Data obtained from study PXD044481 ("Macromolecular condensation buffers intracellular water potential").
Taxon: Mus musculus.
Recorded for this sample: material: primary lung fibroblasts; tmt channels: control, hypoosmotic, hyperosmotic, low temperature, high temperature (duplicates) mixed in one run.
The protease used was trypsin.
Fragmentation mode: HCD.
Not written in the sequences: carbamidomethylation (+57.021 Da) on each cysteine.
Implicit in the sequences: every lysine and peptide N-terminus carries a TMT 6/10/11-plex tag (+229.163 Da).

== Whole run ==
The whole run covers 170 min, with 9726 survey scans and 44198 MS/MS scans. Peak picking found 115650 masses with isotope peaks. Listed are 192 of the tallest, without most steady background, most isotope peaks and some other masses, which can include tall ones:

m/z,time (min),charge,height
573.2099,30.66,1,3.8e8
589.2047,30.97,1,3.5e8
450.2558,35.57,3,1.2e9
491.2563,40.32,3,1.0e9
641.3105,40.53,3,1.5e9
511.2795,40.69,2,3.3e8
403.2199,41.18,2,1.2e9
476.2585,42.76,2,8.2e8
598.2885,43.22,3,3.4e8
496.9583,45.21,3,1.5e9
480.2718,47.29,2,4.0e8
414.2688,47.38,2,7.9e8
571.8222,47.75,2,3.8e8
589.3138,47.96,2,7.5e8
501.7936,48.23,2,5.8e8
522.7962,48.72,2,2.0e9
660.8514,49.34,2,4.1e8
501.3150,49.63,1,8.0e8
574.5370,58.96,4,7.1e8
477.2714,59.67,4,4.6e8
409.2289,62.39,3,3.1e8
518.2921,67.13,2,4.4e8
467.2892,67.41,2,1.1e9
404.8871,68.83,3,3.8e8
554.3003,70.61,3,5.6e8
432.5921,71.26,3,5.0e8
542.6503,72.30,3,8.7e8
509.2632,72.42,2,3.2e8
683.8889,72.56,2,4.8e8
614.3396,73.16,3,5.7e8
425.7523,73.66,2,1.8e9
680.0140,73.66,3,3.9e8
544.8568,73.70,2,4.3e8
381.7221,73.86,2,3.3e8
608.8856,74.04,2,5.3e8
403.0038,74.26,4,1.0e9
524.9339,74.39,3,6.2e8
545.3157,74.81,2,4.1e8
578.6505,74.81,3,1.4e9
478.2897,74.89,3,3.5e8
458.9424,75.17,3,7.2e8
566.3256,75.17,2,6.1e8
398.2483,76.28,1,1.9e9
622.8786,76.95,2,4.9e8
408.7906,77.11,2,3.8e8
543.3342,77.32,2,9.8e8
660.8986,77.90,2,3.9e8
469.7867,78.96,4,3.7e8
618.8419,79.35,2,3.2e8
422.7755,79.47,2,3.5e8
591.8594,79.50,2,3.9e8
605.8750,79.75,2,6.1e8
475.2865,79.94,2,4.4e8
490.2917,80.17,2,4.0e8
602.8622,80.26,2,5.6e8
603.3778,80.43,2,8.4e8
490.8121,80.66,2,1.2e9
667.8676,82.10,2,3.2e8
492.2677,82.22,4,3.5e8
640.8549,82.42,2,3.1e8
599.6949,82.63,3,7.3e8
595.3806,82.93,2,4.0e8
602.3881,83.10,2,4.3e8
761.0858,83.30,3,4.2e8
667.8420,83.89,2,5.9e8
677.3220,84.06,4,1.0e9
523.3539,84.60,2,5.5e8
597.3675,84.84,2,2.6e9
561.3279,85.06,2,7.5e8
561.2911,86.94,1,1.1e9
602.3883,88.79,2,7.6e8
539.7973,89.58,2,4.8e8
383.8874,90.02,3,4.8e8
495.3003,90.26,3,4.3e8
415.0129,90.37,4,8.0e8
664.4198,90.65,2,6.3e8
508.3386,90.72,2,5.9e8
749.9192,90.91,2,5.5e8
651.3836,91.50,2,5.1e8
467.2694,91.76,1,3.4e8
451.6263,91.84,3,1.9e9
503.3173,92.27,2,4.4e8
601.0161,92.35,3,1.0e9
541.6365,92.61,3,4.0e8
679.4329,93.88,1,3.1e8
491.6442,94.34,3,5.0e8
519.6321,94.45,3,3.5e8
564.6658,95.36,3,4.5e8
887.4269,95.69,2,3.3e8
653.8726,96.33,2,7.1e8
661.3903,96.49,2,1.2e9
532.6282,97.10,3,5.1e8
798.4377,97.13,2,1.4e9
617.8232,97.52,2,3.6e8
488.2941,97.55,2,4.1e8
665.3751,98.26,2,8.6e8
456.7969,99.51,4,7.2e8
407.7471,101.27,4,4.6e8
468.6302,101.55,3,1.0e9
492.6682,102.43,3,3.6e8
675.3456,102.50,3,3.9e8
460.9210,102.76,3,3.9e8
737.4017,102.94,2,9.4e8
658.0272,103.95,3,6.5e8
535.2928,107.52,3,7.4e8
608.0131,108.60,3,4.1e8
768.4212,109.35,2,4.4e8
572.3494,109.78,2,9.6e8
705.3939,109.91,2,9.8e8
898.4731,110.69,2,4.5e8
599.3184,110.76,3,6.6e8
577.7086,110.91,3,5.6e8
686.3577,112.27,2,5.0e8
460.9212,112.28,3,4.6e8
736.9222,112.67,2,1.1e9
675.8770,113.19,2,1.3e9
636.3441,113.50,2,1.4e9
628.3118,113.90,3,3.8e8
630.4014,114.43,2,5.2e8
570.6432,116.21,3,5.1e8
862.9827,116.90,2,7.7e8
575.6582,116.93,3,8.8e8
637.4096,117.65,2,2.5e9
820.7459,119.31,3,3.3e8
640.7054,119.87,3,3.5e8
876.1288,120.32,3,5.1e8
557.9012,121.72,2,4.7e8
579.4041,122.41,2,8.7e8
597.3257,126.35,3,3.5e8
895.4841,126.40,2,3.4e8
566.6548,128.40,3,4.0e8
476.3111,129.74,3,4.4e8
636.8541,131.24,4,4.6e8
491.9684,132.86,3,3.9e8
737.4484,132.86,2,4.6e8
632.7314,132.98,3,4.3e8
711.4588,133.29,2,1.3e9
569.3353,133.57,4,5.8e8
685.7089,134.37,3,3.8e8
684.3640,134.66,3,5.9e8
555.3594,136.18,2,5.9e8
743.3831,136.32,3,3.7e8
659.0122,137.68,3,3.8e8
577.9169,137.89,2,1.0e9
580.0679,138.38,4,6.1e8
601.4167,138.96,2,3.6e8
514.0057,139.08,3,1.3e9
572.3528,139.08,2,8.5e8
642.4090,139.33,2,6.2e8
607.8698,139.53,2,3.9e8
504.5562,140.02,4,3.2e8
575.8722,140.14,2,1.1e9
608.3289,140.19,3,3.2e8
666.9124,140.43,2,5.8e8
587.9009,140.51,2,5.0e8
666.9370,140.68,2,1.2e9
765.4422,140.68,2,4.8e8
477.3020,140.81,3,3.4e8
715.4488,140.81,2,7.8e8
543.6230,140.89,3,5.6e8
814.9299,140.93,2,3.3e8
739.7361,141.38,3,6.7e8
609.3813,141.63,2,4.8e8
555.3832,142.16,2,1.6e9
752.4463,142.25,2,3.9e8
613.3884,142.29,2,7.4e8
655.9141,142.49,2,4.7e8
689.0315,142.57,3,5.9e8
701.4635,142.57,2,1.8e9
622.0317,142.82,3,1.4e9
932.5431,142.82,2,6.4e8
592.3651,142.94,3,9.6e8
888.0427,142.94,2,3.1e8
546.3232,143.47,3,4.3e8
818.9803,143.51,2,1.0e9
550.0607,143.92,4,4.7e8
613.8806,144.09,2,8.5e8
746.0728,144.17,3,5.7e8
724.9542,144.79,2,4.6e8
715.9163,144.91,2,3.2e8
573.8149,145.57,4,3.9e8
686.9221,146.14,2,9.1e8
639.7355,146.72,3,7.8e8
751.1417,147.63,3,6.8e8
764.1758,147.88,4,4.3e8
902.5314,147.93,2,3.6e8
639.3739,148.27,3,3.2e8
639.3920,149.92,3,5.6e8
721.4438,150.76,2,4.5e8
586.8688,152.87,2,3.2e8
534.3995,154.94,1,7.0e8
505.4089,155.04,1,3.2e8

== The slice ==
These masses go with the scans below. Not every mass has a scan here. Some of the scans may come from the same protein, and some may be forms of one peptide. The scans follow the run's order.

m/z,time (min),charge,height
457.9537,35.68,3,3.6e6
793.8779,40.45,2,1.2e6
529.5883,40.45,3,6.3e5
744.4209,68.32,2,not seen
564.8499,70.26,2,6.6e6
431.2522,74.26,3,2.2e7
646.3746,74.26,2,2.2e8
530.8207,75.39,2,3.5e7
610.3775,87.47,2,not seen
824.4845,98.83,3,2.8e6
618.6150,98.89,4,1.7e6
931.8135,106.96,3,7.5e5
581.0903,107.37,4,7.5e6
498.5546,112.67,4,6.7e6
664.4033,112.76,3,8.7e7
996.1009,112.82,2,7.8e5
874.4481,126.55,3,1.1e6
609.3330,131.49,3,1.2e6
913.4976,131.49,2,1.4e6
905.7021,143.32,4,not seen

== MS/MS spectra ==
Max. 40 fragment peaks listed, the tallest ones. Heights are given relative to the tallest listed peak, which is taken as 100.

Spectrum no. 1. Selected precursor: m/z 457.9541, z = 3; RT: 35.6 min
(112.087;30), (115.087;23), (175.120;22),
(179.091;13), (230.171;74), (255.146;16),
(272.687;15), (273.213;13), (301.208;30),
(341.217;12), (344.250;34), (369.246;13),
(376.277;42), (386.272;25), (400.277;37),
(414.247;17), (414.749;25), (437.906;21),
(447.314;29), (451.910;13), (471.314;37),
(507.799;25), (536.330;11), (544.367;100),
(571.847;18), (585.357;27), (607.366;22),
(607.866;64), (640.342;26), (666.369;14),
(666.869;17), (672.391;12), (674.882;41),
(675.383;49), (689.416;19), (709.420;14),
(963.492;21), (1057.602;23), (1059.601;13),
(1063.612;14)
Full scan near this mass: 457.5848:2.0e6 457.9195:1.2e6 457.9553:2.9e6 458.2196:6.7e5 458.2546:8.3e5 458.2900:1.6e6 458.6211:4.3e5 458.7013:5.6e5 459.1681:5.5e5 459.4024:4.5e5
Explained peaks: 112.087: immonium R-NH3 | 230.171: intact tag | 272.687: y(3)++ | 273.213: a(1) | 301.208: b(1) | 376.277: y(1) | 400.277: b(2) | 414.749: b(6)++ | 447.314: y(2) | 471.314: b(3) | 536.330: y(8)++ | 544.367: y(3) | 585.357: b(4) | 672.391: b(5)
Match: AVANSRPAK (near certain)
Source protein: Vinculin (Vcl, Q64727)

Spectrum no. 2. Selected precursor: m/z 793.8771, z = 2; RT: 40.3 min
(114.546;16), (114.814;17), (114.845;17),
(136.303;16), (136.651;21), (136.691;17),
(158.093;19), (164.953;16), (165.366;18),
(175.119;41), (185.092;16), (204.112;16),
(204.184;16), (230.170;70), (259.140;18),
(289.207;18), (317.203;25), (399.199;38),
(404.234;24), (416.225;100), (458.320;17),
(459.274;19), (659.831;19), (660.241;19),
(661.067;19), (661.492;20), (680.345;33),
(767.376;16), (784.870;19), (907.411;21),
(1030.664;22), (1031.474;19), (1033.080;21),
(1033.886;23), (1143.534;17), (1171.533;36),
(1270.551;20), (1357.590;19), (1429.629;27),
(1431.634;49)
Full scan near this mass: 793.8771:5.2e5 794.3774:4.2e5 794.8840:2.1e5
Explained peaks: 158.093: y(1)-NH3 | 175.119: y(1) | 185.092: internal-PS | 230.170: intact tag | 289.207: a(1) | 317.203: b(1) | 399.199: y(4)-NH3 | 404.234: b(2) | 416.225: y(4) | 680.345: b(4) | 767.376: b(5) | 784.870: prec-H2O++ | 907.411: y(9) | 1143.534: a(9) | 1171.533: b(9) | 1270.551: y(12)
Match: SSFESTSSEPSGR (near certain)
Source protein: Methylated-DNA--protein-cysteine methyltransferase (Mgmt, P26187)

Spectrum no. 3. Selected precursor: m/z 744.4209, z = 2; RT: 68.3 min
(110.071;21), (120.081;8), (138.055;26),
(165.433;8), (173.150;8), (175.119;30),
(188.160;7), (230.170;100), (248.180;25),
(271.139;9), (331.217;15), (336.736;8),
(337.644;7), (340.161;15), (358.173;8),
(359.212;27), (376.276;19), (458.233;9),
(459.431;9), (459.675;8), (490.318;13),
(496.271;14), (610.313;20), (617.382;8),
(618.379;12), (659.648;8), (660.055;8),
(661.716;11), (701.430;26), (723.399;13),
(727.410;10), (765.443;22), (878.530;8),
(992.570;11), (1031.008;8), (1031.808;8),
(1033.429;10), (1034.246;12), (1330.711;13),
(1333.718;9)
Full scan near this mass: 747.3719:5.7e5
Explained peaks: 110.071: immonium H | 120.081: immonium F | 230.170: intact tag | 331.217: a(1) | 359.212: b(1) | 376.276: y(1) | 490.318: y(2) | 496.271: b(2) | 610.313: b(3) | 618.379: y(3) | 723.399: b(4) | 765.443: y(4) | 878.530: y(5) | 992.570: y(6)
Match: EHNIFQNK (near certain)
Source protein: Kinectin (Ktn1, Q61595)

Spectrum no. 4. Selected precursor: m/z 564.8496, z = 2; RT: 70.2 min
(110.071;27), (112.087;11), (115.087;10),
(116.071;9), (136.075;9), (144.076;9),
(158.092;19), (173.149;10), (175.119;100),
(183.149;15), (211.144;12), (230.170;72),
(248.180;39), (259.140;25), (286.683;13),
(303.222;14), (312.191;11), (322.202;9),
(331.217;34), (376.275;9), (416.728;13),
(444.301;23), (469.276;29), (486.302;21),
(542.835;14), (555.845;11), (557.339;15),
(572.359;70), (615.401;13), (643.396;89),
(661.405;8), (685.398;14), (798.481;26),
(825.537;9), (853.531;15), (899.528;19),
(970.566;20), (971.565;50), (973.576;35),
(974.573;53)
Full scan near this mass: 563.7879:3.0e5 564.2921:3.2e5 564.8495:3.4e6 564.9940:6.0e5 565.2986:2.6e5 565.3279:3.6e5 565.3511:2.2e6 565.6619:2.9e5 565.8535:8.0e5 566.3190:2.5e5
Explained peaks: 112.087: immonium R-NH3 | 158.092: y(1)-NH3 | 175.119: y(1) | 183.149: internal-PL-CO | 211.144: internal-PL | 230.170: intact tag | 259.140: y(2)-NH3 | 303.222: a(1) | 312.191: internal-PLT | 331.217: b(1) | 444.301: b(2) | 469.276: y(4)-NH3 | 486.302: y(4) | 555.845: prec-H2O++ | 557.339: y(5) | 572.359: b(3) | 615.401: a(4) | 643.396: b(4) | 685.398: y(6) | 798.481: y(7) | 825.537: a(6) | 853.531: b(6)
Match: TLQAPLTR (near certain)
Source protein: Iron-sulfur cluster co-chaperone protein HscB (Hscb, Q8K3A0)

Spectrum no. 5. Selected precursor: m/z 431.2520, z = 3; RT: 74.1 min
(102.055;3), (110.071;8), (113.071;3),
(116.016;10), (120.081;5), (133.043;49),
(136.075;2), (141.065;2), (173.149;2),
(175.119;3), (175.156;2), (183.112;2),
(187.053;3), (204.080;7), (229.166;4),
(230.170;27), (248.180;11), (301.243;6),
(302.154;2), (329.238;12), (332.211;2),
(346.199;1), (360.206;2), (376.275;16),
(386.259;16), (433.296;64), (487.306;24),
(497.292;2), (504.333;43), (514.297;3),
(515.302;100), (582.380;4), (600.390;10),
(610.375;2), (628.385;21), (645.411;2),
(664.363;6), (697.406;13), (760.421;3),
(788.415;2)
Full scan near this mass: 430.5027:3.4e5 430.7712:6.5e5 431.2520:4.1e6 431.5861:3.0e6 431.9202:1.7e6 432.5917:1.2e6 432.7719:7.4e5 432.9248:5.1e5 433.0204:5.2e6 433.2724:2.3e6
Explained peaks: 102.055: immonium E | 133.043: immonium C(cam) | 230.170: intact tag | 301.243: a(1) | 329.238: b(1) | 376.275: y(1) | 386.259: b(2) | 433.296: y(2) | 487.306: a(3) | 497.292: b(3)-H2O | 504.333: y(3) | 515.302: b(3) | 600.390: a(4) | 610.375: b(4)-H2O | 628.385: b(4) | 664.363: y(4) | 760.421: y(5)-NH3 | 788.415: b(5)
Match: VGELCAGK (near certain)
Source protein: Vinculin (Vcl, Q64727)

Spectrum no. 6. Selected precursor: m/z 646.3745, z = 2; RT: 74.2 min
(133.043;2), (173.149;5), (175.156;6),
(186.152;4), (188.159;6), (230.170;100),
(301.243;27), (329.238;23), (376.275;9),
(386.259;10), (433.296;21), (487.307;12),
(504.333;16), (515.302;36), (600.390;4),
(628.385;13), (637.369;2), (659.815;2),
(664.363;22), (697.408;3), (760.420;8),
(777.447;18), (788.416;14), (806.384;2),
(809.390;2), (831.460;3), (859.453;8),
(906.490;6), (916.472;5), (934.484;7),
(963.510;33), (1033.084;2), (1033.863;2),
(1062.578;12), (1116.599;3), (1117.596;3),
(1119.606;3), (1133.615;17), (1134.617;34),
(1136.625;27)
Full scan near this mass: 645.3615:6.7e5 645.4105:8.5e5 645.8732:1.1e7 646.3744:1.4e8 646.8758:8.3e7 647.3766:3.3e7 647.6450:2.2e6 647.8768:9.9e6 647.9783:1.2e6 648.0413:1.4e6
The same neutral mass as scan 5, in a different charge state and at about the same time. Shared peaks include that scan's b(2), b(3), b(4), b(5), y(1), y(2), y(3) and y(4).
Explained peaks: 133.043: immonium C(cam) | 230.170: intact tag | 301.243: a(1) | 329.238: b(1) | 376.275: y(1) | 386.259: b(2) | 433.296: y(2) | 487.307: a(3) | 504.333: y(3) | 515.302: b(3) | 600.390: a(4) | 628.385: b(4) | 637.369: prec-H2O++ | 664.363: y(4) | 760.420: y(5)-NH3 | 777.447: y(5) | 788.416: b(5) | 831.460: a(6) | 859.453: b(6) | 906.490: y(6) | 916.472: b(7) | 963.510: y(7)
Match: VGELCAGK (near certain)
Source protein: Vinculin (Vcl, Q64727)

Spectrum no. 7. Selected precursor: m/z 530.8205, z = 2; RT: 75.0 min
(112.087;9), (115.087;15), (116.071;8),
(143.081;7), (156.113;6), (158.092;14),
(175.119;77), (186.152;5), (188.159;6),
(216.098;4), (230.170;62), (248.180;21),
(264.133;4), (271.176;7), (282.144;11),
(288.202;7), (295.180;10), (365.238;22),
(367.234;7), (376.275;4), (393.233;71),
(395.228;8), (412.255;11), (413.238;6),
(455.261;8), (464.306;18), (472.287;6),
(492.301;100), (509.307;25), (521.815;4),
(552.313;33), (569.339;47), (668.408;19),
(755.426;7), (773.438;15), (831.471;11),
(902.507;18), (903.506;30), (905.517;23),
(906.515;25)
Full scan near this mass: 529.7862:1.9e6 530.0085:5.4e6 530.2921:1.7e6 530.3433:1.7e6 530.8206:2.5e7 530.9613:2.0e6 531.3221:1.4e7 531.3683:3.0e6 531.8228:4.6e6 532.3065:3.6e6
Explained peaks: 112.087: immonium R-NH3 | 158.092: y(1)-NH3 | 175.119: y(1) | 230.170: intact tag | 264.133: internal-PPS-H2O | 271.176: y(2)-NH3 | 282.144: internal-PPS | 288.202: y(2) | 365.238: a(1) | 393.233: b(1) | 395.228: internal-PPSL | 455.261: y(4)-NH3 | 464.306: a(2) | 472.287: y(4) | 492.301: b(2) | 521.815: prec-H2O++ | 552.313: y(5)-NH3 | 569.339: y(5) | 668.408: y(6) | 755.426: b(5)-H2O | 773.438: b(5)
Match: YVPPSLR (very likely); or YVPPSIR (long shot)
Mass alone cannot separate the I and L versions.
Source protein: Eukaryotic translation initiation factor 3 subunit G (Eif3g, Q9Z1D1) (or a close relative)

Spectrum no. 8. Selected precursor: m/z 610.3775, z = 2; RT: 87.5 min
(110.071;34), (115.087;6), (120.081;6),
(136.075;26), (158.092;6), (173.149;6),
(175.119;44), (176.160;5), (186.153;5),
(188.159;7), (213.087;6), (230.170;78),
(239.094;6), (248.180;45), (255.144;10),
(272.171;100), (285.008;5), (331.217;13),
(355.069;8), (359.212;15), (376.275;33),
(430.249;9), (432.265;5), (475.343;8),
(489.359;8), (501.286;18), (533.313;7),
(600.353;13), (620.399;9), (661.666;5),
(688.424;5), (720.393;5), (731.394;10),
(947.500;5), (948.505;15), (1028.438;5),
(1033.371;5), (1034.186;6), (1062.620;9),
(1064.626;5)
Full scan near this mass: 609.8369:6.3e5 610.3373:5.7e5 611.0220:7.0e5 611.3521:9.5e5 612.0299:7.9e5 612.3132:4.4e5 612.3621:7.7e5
Explained peaks: 230.170: intact tag | 331.217: a(1) | 359.212: b(1) | 376.275: y(1) | 430.249: b(2) | 489.359: y(2) | 501.286: b(3) | 600.353: b(4) | 620.399: y(3) | 731.394: b(5)
Match: EAAVMLK (near certain)
Source protein: Rho GTPase-activating protein 28 (Arhgap28, Q8BN58)

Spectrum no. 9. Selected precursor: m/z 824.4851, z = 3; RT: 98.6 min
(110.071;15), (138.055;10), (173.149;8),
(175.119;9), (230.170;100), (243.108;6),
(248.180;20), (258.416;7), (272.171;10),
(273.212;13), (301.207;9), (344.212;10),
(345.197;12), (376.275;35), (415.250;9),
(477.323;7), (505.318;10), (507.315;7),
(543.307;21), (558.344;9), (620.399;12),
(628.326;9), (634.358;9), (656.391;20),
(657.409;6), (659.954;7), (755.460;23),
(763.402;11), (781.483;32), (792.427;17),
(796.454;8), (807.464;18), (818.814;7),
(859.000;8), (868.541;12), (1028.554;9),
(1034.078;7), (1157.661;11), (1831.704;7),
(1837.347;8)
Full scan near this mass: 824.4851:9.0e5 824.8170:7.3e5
Explained peaks: 230.170: intact tag | 273.212: a(1) | 301.207: b(1) | 376.275: y(1) | 415.250: b(2) | 505.318: y(2) | 543.307: b(3) | 634.358: y(3) | 656.391: b(4) | 755.460: b(5) | 763.402: y(4) | 818.814: prec-NH3+++ | 859.000: y(10)++ | 868.541: b(6)
Match: ANQLVLQNQLKEEEK (near certain)
Source protein: BRCA1-associated protein (Brap, Q99MP8)
Further peaks fit a co-eluting peptide: NLTVQQDIMK [z=2] - 507.315: y(2) | 558.344: b(3) | 620.399: y(3) | 657.409: b(4) | 1028.554: b(7)

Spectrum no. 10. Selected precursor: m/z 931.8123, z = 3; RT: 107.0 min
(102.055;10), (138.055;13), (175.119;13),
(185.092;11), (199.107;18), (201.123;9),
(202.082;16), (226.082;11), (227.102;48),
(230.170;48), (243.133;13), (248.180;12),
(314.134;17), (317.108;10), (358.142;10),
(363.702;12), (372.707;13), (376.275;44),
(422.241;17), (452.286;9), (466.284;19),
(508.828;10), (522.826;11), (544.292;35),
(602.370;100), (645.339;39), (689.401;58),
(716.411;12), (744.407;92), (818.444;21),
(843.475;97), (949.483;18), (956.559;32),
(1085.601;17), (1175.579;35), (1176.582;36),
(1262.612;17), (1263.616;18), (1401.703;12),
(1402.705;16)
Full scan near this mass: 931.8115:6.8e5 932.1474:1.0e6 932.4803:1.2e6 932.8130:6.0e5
Explained peaks: 102.055: immonium E | 185.092: internal-SP | 199.107: internal-PE-CO | 201.123: internal-TV | 202.082: internal-NS | 227.102: internal-PE | 230.170: intact tag | 243.133: internal-IE | 314.134: internal-ESP | 317.108: internal-NSD | 376.275: y(1) | 544.292: b(4) | 602.370: y(3) | 645.339: b(5) | 689.401: y(4) | 716.411: a(6) | 744.407: b(6) | 818.444: y(5) | 843.475: b(7) | 949.483: y(6) | 956.559: b(8) | 1085.601: b(9) | 1401.703: b(12) | 1402.705: b(12) isotope
Match: AAGDTVVIENSDISP(ox)EMESPEK picked at isotope +1 (likely); or AAGDTVVIENSDISPEM(ox)ESPEK picked at isotope +1 (long shot)
The fragments leave the site open.
Source protein: Kinectin (Ktn1, Q61595)

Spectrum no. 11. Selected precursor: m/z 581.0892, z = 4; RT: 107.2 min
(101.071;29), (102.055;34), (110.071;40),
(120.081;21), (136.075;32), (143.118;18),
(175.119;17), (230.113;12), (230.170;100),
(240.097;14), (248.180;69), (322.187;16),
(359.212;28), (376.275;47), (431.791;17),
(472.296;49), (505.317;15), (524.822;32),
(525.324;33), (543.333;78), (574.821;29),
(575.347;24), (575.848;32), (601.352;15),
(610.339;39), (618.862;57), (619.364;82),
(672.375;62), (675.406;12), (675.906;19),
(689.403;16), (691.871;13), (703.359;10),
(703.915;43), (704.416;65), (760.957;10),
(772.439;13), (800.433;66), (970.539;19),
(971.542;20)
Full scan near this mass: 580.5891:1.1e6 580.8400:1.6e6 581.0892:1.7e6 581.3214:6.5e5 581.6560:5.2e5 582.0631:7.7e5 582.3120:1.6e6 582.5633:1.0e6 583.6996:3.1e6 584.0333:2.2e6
Explained peaks: 101.071: immonium Q | 102.055: immonium E | 230.170: intact tag | 359.212: b(1) | 376.275: y(1) | 431.791: y(3)++ | 472.296: b(2) | 505.317: y(2) | 524.822: y(5)++ | 525.324: b(3)-H2O | 543.333: b(3) | 575.347: y(6)++ | 575.848: y(6)++ isotope | 618.862: y(7)++ | 619.364: y(7)++ isotope | 672.375: b(4) | 675.406: y(8)++ | 675.906: y(8)++ isotope | 703.915: y(9)++ | 704.416: y(9)++ isotope | 772.439: a(5) | 800.433: b(5) | 970.539: b(7) | 971.542: b(7) isotope
Match: ELAEQLGLSTGEKEK picked at isotope +2 (near certain)
Source protein: Eukaryotic translation initiation factor 3 subunit G (Eif3g, Q9Z1D1)

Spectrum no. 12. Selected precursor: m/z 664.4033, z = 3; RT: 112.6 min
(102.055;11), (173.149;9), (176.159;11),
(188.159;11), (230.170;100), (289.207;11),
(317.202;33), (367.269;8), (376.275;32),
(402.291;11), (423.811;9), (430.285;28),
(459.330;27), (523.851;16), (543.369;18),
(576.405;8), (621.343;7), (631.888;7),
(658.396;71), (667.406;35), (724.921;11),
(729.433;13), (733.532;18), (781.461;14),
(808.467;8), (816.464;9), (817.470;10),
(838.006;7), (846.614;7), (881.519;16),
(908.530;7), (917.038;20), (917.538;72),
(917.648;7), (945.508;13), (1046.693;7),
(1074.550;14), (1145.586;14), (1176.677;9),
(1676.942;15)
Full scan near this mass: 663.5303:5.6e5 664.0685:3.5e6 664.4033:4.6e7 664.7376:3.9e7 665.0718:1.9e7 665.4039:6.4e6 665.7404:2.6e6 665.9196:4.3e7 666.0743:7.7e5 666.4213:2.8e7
Explained peaks: 102.055: immonium E | 230.170: intact tag | 289.207: a(1) | 317.202: b(1) | 367.269: y(2)++ | 376.275: y(1) | 402.291: a(2) | 423.811: y(3)++ | 430.285: b(2) | 459.330: y(4)++ | 523.851: y(5)++ | 543.369: b(3) | 631.888: y(7)++ | 658.396: b(4) | 667.406: y(8)++ | 724.921: y(9)++ | 729.433: b(5) | 733.532: y(2) | 781.461: y(10)++ | 808.467: b(11)++ | 816.464: b(6) | 817.470: b(6) isotope | 838.006: y(11)++ | 846.614: y(3) | 917.648: y(4) | 945.508: b(7) | 1046.693: y(5) | 1074.550: b(8) | 1145.586: b(9)
Match: SLLDASEEAIKK (near certain)
Source protein: Vinculin (Vcl, Q64727)

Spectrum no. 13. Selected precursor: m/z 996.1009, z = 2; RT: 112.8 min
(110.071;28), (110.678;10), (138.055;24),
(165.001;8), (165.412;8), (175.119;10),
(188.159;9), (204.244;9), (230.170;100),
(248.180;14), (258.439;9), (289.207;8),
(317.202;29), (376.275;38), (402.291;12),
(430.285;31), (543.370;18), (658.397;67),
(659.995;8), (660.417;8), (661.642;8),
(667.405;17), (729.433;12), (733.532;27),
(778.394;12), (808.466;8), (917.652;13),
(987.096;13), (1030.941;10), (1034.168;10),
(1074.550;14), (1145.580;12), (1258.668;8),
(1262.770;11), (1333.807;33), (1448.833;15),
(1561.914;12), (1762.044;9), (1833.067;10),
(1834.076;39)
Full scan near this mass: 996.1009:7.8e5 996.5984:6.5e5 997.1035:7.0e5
Same neutral mass as scan 12, in a different charge state and at about the same time. The peaks in common include scan 12's b(5), b(8), b(9), b(11)++, y(1), y(2), y(4) and y(8)++.
Explained peaks: 230.170: intact tag | 289.207: a(1) | 317.202: b(1) | 376.275: y(1) | 402.291: a(2) | 430.285: b(2) | 543.370: b(3) | 658.397: b(4) | 667.405: y(8)++ | 729.433: b(5) | 733.532: y(2) | 808.466: b(11)++ | 917.652: y(4) | 987.096: prec-H2O++ | 1074.550: b(8) | 1145.580: b(9) | 1258.668: b(10) | 1262.770: y(7) | 1333.807: y(8) | 1448.833: y(9) | 1561.914: y(10)
Match: SLLDASEEAIKK (near certain)
Source protein: Vinculin (Vcl, Q64727)

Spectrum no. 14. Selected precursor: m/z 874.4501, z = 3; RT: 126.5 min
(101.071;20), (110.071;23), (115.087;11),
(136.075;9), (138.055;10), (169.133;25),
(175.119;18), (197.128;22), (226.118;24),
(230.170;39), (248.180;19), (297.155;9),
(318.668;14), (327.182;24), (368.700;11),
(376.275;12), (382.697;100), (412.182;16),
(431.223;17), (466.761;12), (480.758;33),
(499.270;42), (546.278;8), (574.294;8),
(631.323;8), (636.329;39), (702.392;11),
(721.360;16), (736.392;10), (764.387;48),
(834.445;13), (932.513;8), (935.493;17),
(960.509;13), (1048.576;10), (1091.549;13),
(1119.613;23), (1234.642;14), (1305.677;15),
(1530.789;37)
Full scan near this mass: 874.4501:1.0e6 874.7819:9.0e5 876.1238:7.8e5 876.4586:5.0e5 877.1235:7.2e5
Explained peaks: 101.071: immonium Q | 110.071: immonium H | 169.133: internal-PV-CO | 175.119: y(1) | 197.128: internal-PV | 226.118: internal-QP | 230.170: intact tag | 297.155: internal-PQA | 318.668: b(4)++ | 382.697: b(5)++ | 412.182: internal-PQAD | 431.223: b(6)++ | 480.758: b(7)++ | 499.270: b(3) | 546.278: b(8)++ | 574.294: y(5) | 636.329: b(4) | 721.360: y(6) | 736.392: a(5) | 764.387: b(5) | 834.445: y(7) | 932.513: a(7) | 935.493: y(8) | 960.509: b(7) | 1048.576: y(9) | 1091.549: b(8) | 1119.613: y(10) | 1234.642: y(11) | 1305.677: y(12) | 1530.789: y(14)
Match: GPDHQPVMPQADALTLFSSPQR (near certain)
Source protein: Zinc finger CCCH-type antiviral protein 1 (Zc3hav1, Q3UPF5)

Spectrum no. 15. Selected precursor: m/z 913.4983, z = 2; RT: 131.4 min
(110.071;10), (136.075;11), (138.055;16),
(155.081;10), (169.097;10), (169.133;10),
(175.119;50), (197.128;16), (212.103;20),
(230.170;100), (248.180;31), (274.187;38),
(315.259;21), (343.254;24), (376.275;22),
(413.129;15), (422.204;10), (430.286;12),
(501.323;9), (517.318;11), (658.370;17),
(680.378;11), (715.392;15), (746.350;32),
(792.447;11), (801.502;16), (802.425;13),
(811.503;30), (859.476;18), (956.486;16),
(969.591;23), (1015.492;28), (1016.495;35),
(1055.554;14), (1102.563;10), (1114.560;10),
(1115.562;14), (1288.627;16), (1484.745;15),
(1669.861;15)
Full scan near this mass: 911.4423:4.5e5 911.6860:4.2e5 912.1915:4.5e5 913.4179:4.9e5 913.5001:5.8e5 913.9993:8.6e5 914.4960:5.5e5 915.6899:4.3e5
Explained peaks: 136.075: immonium Y | 175.119: y(1) | 230.170: intact tag | 274.187: y(2) | 315.259: a(1) | 343.254: b(1) | 430.286: b(2) | 517.318: b(3) | 680.378: b(4) | 811.503: y(7) | 1015.492: b(7) | 1016.495: b(7) isotope | 1114.560: b(8)
Match: LSSYYGDVPVIEVR (near certain)
Source protein: Putative pre-mRNA-splicing factor ATP-dependent RNA helicase DHX32 (Dhx32, Q8BZS9)

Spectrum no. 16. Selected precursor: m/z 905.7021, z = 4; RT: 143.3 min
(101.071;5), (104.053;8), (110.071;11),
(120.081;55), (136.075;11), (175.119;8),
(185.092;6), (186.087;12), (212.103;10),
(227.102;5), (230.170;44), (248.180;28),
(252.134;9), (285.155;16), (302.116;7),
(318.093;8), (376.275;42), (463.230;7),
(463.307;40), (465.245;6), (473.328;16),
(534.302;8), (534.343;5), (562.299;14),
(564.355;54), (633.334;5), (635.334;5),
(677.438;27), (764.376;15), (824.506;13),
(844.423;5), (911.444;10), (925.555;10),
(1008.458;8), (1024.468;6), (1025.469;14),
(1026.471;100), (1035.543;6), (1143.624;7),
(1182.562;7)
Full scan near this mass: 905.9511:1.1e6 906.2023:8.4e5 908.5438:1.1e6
Explained peaks: 104.053: immonium M | 120.081: immonium F | 212.103: internal-PN | 230.170: intact tag | 252.134: internal-PPG | 285.155: internal-NVA | 318.093: internal-SDD | 376.275: y(1) | 463.230: internal-PPGPN | 463.307: y(2) | 465.245: internal-PGPNV | 562.299: internal-PPGPNV | 564.355: y(3) | 635.334: b(4) | 677.438: y(4) | 764.376: b(5) | 824.506: y(5) | 911.444: b(6) | 925.555: y(6) | 1008.458: b(7)-H2O | 1026.471: b(7) | 1143.624: y(8)
Match: FGNSEFDPPGPNVATTTVSDDVSMTFITSK (very likely)
Source protein: Eukaryotic translation initiation factor 3 subunit G (Eif3g, Q9Z1D1)

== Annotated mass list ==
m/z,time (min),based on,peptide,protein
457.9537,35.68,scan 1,AVANSRPAK,Vcl
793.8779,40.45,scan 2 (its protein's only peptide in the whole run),SSFESTSSEPSGR,Mgmt (rests on one peptide)
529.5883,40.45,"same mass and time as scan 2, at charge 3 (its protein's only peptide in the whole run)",SSFESTSSEPSGR,Mgmt (rests on one peptide)
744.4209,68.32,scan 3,EHNIFQNK,Ktn1
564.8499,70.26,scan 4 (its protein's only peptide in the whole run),TLQAPLTR,Hscb (rests on one peptide)
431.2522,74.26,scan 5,VGELCAGK,Vcl
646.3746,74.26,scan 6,VGELCAGK,Vcl
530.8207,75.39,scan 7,YVPPSLR,Eif3g (or a close relative)
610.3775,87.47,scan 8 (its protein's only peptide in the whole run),EAAVMLK,Arhgap28 (rests on one peptide)
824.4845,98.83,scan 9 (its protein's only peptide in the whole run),ANQLVLQNQLKEEEK,Brap (rests on one peptide)
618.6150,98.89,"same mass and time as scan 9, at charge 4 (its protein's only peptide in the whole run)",ANQLVLQNQLKEEEK,Brap (rests on one peptide)
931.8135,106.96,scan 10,AAGDTVVIENSDISP(ox)EMESPEK picked at isotope +1 (site uncertain),Ktn1
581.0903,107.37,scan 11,ELAEQLGLSTGEKEK picked at isotope +2,Eif3g
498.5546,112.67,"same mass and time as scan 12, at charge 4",SLLDASEEAIKK,Vcl
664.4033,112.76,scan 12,SLLDASEEAIKK,Vcl
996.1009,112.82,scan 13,SLLDASEEAIKK,Vcl
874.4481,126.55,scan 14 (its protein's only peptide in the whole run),GPDHQPVMPQADALTLFSSPQR,Zc3hav1 (rests on one peptide)
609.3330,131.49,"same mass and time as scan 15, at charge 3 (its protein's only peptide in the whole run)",LSSYYGDVPVIEVR,Dhx32 (rests on one peptide)
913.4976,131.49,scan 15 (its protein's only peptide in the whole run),LSSYYGDVPVIEVR,Dhx32 (rests on one peptide)
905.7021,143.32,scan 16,FGNSEFDPPGPNVATTTVSDDVSMTFITSK,Eif3g

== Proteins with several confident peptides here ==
- Scans 1, 5, 6, 12 and 13: 3 peptides of Vinculin (Vcl, Q64727). These scans cover residues 309-316, 480-488 and 721-732 of its 1066 residues.
- Scans 3 and 10: 2 peptides of Kinectin (Ktn1, Q61595). These scans cover residues 389-396 and 1277-1298 of its 1327 residues.
- Scans 7, 11 and 16: 3 peptides of Eukaryotic translation initiation factor 3 subunit G (Eif3g, Q9Z1D1). These scans cover residues 105-134, 181-195 and 213-219 of its 320 residues. 1 of the peptides could also come from a close relative.